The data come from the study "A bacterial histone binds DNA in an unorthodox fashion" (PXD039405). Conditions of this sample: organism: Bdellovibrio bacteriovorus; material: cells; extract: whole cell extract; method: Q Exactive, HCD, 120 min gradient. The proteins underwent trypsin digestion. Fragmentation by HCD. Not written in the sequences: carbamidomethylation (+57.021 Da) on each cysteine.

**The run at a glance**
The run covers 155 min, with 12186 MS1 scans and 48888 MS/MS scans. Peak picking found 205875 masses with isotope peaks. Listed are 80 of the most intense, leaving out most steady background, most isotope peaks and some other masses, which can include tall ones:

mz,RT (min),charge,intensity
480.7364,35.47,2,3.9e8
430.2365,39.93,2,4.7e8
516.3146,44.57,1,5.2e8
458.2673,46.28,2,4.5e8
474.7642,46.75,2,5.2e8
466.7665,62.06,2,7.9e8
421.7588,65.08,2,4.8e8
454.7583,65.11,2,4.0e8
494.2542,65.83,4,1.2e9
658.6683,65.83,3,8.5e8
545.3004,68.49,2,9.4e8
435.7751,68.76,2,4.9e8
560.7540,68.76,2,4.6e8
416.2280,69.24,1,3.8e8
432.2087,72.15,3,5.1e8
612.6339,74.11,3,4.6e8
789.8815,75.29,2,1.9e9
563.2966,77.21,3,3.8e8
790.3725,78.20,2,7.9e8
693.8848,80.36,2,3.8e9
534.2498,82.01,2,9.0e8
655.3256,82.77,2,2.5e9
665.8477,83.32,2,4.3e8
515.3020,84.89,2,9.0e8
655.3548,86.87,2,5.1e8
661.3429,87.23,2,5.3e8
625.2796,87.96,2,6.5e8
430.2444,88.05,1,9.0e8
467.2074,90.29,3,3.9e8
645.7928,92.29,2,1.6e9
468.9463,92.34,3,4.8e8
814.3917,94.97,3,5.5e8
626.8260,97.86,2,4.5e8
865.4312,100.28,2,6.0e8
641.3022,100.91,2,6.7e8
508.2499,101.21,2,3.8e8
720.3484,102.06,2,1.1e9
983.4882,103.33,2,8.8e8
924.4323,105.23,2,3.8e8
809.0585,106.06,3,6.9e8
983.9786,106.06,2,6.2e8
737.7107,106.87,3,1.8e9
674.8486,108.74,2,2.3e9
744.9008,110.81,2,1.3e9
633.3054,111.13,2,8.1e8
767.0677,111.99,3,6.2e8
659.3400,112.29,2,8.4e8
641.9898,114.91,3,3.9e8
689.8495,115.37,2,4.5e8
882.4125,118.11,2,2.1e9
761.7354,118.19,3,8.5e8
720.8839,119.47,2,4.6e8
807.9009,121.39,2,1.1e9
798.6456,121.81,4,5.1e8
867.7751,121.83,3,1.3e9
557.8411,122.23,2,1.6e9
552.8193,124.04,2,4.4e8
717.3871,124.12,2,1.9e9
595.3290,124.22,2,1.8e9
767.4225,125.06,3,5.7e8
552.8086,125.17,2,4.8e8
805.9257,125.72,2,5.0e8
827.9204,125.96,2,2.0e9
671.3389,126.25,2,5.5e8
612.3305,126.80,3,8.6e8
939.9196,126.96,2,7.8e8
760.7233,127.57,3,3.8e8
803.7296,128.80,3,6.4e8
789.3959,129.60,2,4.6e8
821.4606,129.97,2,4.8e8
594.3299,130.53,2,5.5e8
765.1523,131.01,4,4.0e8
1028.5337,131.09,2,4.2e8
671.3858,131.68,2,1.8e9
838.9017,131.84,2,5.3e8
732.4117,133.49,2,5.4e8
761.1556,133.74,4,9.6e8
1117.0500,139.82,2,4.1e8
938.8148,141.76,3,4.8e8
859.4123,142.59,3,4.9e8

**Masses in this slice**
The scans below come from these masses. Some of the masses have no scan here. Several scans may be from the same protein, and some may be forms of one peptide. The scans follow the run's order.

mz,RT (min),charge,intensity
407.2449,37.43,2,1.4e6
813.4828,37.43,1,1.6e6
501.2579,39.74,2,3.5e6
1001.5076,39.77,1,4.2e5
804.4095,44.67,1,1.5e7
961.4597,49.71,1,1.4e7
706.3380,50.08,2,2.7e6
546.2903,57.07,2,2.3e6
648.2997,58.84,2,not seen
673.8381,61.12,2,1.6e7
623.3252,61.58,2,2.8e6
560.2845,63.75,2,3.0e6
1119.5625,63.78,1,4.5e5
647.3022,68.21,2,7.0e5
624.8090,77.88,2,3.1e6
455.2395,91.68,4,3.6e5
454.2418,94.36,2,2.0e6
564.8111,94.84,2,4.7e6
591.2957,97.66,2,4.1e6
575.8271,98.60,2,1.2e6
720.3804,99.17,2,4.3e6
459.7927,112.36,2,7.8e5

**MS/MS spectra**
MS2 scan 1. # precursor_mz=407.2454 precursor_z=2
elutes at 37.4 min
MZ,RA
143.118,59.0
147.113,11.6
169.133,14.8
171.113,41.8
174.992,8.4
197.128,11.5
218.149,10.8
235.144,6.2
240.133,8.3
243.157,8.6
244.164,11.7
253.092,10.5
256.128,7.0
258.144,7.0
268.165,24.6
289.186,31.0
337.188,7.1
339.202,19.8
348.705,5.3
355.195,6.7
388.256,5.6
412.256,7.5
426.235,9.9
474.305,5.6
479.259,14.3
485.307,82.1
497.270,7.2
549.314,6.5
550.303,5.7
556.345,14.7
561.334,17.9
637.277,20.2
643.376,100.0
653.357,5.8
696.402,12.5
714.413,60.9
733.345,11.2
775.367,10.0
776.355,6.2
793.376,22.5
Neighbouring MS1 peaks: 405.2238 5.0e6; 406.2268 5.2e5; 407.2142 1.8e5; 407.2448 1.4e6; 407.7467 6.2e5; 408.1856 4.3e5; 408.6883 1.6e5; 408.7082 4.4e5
Peptide candidates:
1) VASAPVAAK (high, 99%)
Fragment matches: {"a2": 143.118, "y1": 147.113, "internal-PV-CO": 169.133, "b2": 171.113, "internal-PV": 197.128, "y2": 218.149, "b3-H2O": 240.133, "y5++": 243.157, "internal-SAP": 256.128, "b3": 258.144, "internal-APV": 268.165, "y3": 289.186, "internal-APVA": 339.202, "y8-H2O++": 348.705, "internal-SAPV": 355.195, "y4": 388.256, "b5": 426.235, "y5": 485.307, "y6": 556.345, "y7": 643.376, "y8-H2O": 696.402, "y8": 714.413}

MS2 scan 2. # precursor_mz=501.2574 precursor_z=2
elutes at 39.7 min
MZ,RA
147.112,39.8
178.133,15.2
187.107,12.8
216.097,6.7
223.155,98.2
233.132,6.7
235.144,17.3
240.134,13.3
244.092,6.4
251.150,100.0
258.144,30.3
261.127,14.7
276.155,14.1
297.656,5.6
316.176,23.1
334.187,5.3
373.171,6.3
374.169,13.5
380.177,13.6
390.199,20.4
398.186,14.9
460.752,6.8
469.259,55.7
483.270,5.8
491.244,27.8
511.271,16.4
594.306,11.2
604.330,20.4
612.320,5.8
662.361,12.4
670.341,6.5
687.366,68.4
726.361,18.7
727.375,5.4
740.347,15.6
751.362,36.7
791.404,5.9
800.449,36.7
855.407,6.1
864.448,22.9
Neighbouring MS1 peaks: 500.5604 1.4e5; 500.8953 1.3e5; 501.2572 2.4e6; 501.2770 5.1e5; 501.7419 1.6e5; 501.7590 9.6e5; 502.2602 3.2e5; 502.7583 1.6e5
Peptide candidates:
1) HLM[+15.9949]LTNEK (high, 99%)
Fragment matches: {"y1": 147.112, "internal-TN": 216.097, "a2": 223.155, "internal-LM[+15.9949]-CO": 233.132, "internal-NE": 244.092, "b2": 251.150, "y2-H2O": 258.144, "internal-LM[+15.9949]": 261.127, "y2": 276.155, "b5-H2O++": 297.656, "b3-CH4SO": 334.187, "y3-NH3": 373.171, "b3-H2O": 380.177, "y3": 390.199, "b3": 398.186, "p-CH4SO++": 469.259, "y4": 491.244, "b4": 511.271, "b5-H2O": 594.306, "y5": 604.330, "b5": 612.320, "b6-CH4SO": 662.361, "y6-CH4SO": 687.366, "b6": 726.361, "y6": 751.362, "b7-CH4SO": 791.404, "y7-CH4SO": 800.449, "b7": 855.407, "y7": 864.448}

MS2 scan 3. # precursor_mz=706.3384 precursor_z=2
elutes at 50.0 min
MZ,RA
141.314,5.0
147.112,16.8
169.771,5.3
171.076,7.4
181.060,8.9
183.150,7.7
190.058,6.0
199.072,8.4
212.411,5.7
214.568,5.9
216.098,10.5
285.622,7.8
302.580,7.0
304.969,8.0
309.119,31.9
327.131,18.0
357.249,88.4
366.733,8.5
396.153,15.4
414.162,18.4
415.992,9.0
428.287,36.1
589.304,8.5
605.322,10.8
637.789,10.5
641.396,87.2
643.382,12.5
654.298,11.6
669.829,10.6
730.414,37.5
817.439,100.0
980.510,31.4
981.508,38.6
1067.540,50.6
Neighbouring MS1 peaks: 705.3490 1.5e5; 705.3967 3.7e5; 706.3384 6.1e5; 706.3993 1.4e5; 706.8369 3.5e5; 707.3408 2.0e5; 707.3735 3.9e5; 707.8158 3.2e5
Peptide candidates:
1) ESQSYSSSQAPLK (high, 99%)
Fragment matches: {"y1": 147.112, "b2-H2O": 199.072, "internal-SQ": 216.098, "b3-H2O": 327.131, "y3": 357.249, "b4-H2O": 414.162, "y4": 428.287, "y11-H2O++": 589.304, "y6": 643.382, "y7": 730.414, "y8": 817.439, "y9": 980.510, "y9 isotope": 981.508, "y10": 1067.540}

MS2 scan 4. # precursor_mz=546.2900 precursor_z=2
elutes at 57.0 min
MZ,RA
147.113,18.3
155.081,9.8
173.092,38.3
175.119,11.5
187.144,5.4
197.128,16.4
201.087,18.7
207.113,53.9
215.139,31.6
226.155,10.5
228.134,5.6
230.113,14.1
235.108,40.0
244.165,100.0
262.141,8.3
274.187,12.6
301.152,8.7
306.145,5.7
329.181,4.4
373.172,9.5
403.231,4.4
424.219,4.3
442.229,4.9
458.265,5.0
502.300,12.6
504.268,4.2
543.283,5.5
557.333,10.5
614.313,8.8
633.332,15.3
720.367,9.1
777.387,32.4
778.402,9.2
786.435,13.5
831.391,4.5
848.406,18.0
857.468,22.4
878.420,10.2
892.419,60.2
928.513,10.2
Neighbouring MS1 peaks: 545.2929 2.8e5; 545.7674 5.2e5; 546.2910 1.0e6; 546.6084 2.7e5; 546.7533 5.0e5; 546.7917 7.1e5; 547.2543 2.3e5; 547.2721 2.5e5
Peptide candidates:
1) YAATQVVDPK (high, 99%)
Fragment matches: {"y1": 147.113, "internal-AT-H2O": 155.081, "internal-AT": 173.092, "a2": 207.113, "y2-H2O": 226.155, "internal-QV": 228.134, "internal-TQ": 230.113, "b2": 235.108, "y2": 244.165, "internal-ATQ": 301.152, "b3": 306.145, "internal-TQV": 329.181, "internal-QVVD": 442.229, "y4": 458.265, "y5": 557.333, "y7": 786.435, "b8-NH3": 831.391, "b8": 848.406, "y8": 857.468, "y9": 928.513}
Another precursor seems to contribute: AEDGSMVEVR (2+), giving y1 175.119, b2 201.087, y2 274.187, y3 403.231, y4 502.300, y6 720.367, y8 892.419

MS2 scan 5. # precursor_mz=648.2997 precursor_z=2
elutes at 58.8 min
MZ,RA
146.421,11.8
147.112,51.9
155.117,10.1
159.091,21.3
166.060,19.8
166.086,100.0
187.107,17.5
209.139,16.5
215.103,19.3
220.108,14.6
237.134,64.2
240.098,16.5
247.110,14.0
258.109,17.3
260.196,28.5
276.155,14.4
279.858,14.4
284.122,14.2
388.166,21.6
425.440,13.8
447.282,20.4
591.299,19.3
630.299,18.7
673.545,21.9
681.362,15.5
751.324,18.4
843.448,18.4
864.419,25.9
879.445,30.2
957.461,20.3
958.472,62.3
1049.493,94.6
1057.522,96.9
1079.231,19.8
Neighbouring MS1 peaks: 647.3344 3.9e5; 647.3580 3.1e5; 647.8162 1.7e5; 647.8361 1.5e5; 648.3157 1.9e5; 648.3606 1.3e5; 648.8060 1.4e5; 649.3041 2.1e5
Peptide candidates:
1) VM[+15.9949]GQLCSDIEK (high, 99%)
Fragment matches: {"y1": 147.112, "b2": 247.110, "y2": 276.155, "y5": 591.299, "y6": 751.324, "y7": 864.419, "y9": 1049.493}

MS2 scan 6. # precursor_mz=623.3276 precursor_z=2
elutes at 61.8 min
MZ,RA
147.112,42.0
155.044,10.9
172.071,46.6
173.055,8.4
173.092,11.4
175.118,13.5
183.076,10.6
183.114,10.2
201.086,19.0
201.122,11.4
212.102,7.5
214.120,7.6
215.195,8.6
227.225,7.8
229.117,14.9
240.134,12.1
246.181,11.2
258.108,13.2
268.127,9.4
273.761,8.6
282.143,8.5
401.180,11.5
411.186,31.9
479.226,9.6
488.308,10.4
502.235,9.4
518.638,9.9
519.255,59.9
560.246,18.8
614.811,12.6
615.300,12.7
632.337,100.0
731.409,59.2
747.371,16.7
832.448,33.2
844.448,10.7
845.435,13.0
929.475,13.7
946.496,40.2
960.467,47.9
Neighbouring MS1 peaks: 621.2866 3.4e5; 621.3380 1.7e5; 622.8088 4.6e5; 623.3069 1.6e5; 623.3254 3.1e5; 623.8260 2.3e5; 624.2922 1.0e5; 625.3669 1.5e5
Peptide candidates:
1) EAVNTVITNER (high, 99%)
Fragment matches: {"a2": 173.092, "y1": 175.118, "b2-H2O": 183.076, "internal-TV-H2O": 183.114, "b2": 201.086, "internal-TV": 201.122, "internal-VN": 214.120, "b3-H2O": 282.143, "y3-NH3": 401.180, "y4-NH3": 502.235, "y4": 519.255, "p-NH3++": 614.811, "y5-NH3": 615.300, "y5": 632.337, "y6": 731.409, "y7": 832.448, "y8-NH3": 929.475, "y8": 946.496}

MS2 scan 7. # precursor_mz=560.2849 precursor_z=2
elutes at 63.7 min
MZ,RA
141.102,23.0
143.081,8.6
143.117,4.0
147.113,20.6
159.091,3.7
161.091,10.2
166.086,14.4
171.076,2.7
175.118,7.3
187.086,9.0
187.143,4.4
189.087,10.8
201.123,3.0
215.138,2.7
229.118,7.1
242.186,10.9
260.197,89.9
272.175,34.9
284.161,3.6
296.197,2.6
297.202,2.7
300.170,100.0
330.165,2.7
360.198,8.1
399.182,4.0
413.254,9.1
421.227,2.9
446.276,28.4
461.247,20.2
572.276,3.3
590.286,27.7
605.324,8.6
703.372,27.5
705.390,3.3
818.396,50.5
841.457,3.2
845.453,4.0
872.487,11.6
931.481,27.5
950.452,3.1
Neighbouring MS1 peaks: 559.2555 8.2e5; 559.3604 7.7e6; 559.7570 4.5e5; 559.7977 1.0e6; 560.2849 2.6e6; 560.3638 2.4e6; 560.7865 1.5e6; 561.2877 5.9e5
Peptide candidates:
1) STLDLETGQR (high, 99%)
Fragment matches: {"a2": 161.091, "b2-H2O": 171.076, "y1": 175.118, "b2": 189.087, "b3-H2O": 284.161, "internal-TLD": 330.165, "y3": 360.198, "b4-H2O": 399.182, "y4": 461.247, "y5-H2O": 572.276, "y5": 590.286, "y6": 703.372, "y7": 818.396, "y8": 931.481}

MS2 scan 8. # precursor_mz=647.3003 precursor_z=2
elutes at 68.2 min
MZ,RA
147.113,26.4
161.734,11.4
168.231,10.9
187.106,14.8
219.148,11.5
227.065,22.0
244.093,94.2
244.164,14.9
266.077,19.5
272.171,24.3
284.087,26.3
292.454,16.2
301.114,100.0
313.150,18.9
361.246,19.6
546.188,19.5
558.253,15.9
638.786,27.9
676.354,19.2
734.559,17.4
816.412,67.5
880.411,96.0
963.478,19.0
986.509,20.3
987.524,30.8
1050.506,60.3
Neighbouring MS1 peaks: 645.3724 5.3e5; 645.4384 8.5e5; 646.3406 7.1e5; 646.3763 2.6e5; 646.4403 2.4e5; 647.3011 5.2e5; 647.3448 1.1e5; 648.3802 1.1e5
Peptide candidates:
1) DQGLGM[+15.9949]DEATLK (high, 99%)
Fragment matches: {"y1": 147.113, "b2-NH3": 227.065, "b2": 244.093, "b3-NH3": 284.087, "b3": 301.114, "y3": 361.246, "p-NH3++": 638.786, "y6": 676.354, "y8-CH4SO": 816.412, "y8": 880.411, "y10": 1050.506}

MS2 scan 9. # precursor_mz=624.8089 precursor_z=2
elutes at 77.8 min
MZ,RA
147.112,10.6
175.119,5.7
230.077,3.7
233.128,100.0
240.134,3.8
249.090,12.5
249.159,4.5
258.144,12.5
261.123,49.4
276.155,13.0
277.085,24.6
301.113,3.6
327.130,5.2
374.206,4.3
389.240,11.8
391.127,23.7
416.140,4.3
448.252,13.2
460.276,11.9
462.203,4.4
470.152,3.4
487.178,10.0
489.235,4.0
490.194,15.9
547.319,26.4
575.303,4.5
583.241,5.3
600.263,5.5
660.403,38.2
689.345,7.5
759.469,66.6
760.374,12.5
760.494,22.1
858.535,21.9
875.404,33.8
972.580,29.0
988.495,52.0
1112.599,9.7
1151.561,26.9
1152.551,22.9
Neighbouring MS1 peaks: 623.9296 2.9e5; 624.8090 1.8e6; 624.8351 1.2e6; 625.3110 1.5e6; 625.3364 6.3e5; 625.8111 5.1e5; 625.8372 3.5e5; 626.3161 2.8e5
Peptide candidates:
1) PYLDANDAIEK (high, 99%)
Fragment matches: {"y1": 147.112, "internal-ND": 230.077, "a2": 233.128, "y2-H2O": 258.144, "b2": 261.123, "y2": 276.155, "internal-DAN": 301.113, "b3": 374.206, "y3": 389.240, "internal-DAND": 416.140, "y4": 460.276, "b4": 489.235, "y5": 575.303, "y6": 689.345, "y7": 760.374, "y8": 875.404, "y9": 988.495, "y10": 1151.561}

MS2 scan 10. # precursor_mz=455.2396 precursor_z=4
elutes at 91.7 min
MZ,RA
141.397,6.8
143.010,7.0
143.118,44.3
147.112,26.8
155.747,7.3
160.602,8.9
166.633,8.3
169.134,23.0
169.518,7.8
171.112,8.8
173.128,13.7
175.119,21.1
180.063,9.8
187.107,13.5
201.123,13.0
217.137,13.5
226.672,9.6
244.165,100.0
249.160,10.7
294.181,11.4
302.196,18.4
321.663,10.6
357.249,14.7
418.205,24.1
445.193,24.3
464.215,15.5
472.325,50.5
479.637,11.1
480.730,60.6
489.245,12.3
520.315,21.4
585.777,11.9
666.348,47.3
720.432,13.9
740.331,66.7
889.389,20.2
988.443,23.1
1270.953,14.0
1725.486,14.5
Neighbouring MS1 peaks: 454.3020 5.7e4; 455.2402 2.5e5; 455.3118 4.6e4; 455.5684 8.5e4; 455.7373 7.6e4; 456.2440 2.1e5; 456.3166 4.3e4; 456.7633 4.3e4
Peptide candidates: no confident match

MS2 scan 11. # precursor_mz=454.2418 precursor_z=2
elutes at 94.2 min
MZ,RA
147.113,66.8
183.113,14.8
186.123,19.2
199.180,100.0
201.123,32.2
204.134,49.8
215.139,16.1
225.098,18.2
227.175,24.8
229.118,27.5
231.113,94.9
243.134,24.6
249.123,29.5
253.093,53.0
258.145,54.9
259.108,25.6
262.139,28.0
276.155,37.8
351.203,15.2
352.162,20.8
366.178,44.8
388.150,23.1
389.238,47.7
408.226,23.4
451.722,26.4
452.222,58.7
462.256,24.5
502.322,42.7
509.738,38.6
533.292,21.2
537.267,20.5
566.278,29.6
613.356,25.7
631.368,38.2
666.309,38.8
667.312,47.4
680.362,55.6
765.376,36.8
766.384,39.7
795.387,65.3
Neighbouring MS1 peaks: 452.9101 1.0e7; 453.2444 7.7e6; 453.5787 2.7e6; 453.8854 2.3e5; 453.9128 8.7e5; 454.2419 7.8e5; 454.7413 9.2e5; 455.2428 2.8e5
Peptide candidates:
1) EFELLEK (high, 99%)
Fragment matches: {"y1": 147.113, "a2": 249.123, "y2-H2O": 258.145, "b2-H2O": 259.108, "y2": 276.155, "b3-H2O": 388.150, "y3": 389.238, "y4": 502.322, "y5-H2O": 613.356, "y5": 631.368}
Another precursor seems to contribute: LLIDHVEEGFGK (3+), giving y2 204.134, b2 227.175, y3 351.203, y4 408.226, y5 537.267, y6 666.309, y7 765.376

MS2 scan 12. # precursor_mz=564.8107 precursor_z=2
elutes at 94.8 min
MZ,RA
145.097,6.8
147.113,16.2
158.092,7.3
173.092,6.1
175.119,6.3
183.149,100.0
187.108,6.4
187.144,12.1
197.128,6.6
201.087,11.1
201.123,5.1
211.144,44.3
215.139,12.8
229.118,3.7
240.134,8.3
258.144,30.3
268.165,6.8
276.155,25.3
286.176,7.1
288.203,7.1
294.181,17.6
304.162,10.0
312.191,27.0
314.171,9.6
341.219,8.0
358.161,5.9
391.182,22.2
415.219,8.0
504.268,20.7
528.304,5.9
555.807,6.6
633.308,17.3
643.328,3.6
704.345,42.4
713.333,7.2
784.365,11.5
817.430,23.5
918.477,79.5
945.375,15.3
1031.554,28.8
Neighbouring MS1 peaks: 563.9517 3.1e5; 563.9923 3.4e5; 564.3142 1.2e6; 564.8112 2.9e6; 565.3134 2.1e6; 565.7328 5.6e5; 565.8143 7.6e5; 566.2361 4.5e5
Peptide candidates:
1) PLTLAELDEK (high, 99%)
Fragment matches: {"y1": 147.113, "internal-AE-CO": 173.092, "a2": 183.149, "internal-LT-CO": 187.144, "internal-LT-H2O": 197.128, "internal-AE": 201.087, "internal-LD-CO": 201.123, "b2": 211.144, "internal-LT": 215.139, "internal-LD": 229.118, "y2-H2O": 258.144, "internal-TLA-H2O": 268.165, "y2": 276.155, "internal-TLA": 286.176, "b3-H2O": 294.181, "b3": 312.191, "internal-LAE": 314.171, "internal-ELD": 358.161, "y3": 391.182, "internal-TLAE": 415.219, "y4": 504.268, "p-H2O++": 555.807, "y5": 633.308, "y6": 704.345, "y7": 817.430, "y8": 918.477, "y9": 1031.554}

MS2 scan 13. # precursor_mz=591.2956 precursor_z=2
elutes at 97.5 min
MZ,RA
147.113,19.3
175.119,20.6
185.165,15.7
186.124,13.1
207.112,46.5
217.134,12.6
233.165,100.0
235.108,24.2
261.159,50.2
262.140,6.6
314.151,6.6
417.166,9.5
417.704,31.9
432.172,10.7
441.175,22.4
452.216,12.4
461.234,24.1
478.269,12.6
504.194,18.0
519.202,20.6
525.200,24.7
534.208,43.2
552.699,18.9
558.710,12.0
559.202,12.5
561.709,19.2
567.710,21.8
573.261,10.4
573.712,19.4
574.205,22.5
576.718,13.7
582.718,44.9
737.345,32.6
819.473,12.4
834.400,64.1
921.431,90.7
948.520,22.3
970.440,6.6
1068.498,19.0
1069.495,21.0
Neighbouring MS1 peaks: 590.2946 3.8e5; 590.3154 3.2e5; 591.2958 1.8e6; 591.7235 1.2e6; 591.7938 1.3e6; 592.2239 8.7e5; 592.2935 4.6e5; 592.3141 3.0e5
Peptide candidates:
1) IFSPFEQADK (high, 99%)
Fragment matches: {"y1": 147.113, "internal-FS-CO": 207.112, "a2": 233.165, "internal-FS": 235.108, "b2": 261.159, "y2": 262.140, "y7++": 417.704, "y8-H2O++": 452.216, "y4": 461.234, "y6": 737.345, "y7": 834.400, "y8": 921.431, "y9": 1068.498, "y9 isotope": 1069.495}

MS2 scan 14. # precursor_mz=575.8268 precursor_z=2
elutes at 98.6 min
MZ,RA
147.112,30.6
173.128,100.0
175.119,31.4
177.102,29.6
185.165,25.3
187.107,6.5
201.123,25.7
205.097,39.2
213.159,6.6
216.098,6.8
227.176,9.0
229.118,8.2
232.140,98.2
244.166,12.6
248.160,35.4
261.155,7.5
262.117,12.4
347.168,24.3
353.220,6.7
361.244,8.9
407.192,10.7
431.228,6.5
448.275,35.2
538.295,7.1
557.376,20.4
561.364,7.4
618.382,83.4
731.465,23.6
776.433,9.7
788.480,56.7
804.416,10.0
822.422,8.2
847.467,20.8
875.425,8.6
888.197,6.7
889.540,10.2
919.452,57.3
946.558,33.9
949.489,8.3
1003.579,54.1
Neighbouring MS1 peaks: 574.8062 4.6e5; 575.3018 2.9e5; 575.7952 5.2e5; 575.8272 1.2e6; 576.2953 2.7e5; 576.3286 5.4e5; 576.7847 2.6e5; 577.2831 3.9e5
Peptide candidates:
1) FGGTGLGLSITK (high, 99%)
Fragment matches: {"y1": 147.112, "internal-LS-CO": 173.128, "a2": 177.102, "internal-LS": 201.123, "b2": 205.097, "internal-GGT": 216.098, "y2": 248.160, "b3": 262.117, "y3": 361.244, "y4": 448.275, "y5": 561.364, "y6": 618.382, "y7": 731.465, "y8": 788.480, "y9": 889.540, "y10": 946.558, "y11": 1003.579}

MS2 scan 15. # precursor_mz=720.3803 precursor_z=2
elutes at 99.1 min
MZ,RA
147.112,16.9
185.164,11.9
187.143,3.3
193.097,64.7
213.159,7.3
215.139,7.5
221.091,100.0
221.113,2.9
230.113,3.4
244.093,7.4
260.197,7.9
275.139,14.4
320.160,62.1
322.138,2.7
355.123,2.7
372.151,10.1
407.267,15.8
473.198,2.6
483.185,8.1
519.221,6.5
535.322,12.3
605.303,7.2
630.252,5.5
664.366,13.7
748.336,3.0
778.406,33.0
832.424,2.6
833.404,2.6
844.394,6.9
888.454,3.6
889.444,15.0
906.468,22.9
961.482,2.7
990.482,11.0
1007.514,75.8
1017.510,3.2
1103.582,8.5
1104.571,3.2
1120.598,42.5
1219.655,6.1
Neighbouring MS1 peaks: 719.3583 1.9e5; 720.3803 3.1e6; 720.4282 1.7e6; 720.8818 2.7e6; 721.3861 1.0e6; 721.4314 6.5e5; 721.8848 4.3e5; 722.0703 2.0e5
Peptide candidates:
1) GYVLTQNEQFLK (high, 99%)
Fragment matches: {"y1": 147.112, "internal-VL-CO": 185.164, "internal-LT-CO": 187.143, "a2": 193.097, "internal-VL": 213.159, "internal-LT": 215.139, "b2": 221.091, "internal-TQ": 230.113, "internal-NE": 244.093, "y2": 260.197, "b3": 320.160, "internal-QNE": 372.151, "y3": 407.267, "internal-TQNE": 473.198, "internal-NEQF": 519.221, "y4": 535.322, "y5": 664.366, "y6": 778.406, "y7-H2O": 888.454, "y7-NH3": 889.444, "y7": 906.468, "y8-NH3": 990.482, "y8": 1007.514, "y9": 1120.598, "y10": 1219.655}

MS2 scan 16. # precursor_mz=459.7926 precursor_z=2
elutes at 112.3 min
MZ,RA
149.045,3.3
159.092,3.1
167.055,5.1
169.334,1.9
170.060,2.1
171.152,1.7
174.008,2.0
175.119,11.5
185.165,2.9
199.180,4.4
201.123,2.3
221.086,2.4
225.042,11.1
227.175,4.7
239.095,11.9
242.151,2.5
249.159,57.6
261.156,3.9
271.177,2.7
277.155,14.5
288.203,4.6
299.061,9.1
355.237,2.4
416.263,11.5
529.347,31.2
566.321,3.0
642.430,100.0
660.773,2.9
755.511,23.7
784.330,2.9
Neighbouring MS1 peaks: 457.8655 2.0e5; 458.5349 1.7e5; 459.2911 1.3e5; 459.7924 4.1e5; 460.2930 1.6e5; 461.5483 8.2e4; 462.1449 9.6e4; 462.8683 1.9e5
Peptide candidates:
1) YLLLQLR (high, 99%)
Fragment matches: {"y1": 175.119, "internal-LL-CO": 199.180, "internal-LL": 227.175, "internal-LQ": 242.151, "a2": 249.159, "y2-NH3": 271.177, "b2": 277.155, "y2": 288.203, "internal-LLQ": 355.237, "y3": 416.263, "y4": 529.347, "y5": 642.430, "y6": 755.511}

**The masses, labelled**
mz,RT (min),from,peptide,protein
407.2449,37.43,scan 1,VASAPVAAK,Uncharacterized protein (Q6MR80)
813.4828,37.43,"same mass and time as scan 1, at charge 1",VASAPVAAK,Uncharacterized protein (Q6MR80)
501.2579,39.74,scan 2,HLM[+15.9949]LTNEK,Uncharacterized protein (Q6MR80)
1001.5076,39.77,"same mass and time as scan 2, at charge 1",HLM[+15.9949]LTNEK,Uncharacterized protein (Q6MR80)
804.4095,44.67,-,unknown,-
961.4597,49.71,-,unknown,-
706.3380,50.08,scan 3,ESQSYSSSQAPLK,Sensory/regulatory protein RpfC (Q6MHV5)
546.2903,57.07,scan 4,YAATQVVDPK,Sensory/regulatory protein RpfC (Q6MHV5)
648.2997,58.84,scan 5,VM[+15.9949]GQLCSDIEK,Sensory/regulatory protein RpfC (Q6MHV5)
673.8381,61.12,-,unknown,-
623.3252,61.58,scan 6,EAVNTVITNER,Sensory/regulatory protein RpfC (Q6MHV5)
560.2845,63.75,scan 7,STLDLETGQR,Sensory/regulatory protein RpfC (Q6MHV5)
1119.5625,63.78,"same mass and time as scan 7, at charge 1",STLDLETGQR,Sensory/regulatory protein RpfC (Q6MHV5)
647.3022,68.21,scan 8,DQGLGM[+15.9949]DEATLK,Sensory/regulatory protein RpfC (Q6MHV5)
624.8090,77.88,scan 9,PYLDANDAIEK,Sensory/regulatory protein RpfC (Q6MHV5)
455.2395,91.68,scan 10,unknown,-
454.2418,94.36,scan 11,EFELLEK,Sensory/regulatory protein RpfC (Q6MHV5)
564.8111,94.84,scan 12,PLTLAELDEK,Sensory/regulatory protein RpfC (Q6MHV5)
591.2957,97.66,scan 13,IFSPFEQADK,Sensory/regulatory protein RpfC (Q6MHV5)
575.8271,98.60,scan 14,FGGTGLGLSITK,Sensory/regulatory protein RpfC (Q6MHV5)
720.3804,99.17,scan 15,GYVLTQNEQFLK,Sensory/regulatory protein RpfC (Q6MHV5)
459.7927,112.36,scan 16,YLLLQLR,Sensory/regulatory protein RpfC (Q6MHV5)

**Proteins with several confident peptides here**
- Scans 1 and 2: 2 peptides of Uncharacterized protein (Bd0217, Q6MR80). These scans cover residues 28-36 and 47-54 of its 190 residues.
- Scans 3, 4, 5, 6, 7, 8, 9, 11, 12, 13, 14, 15 and 16: 13 peptides of Sensory/regulatory protein RpfC (Bd3430, Q6MHV5). These scans cover residues 58-97, 156-166, 391-402, 404-413, 419-430, 472-484, 588-597, 607-616, 681-691 and 703-709 of its 734 residues.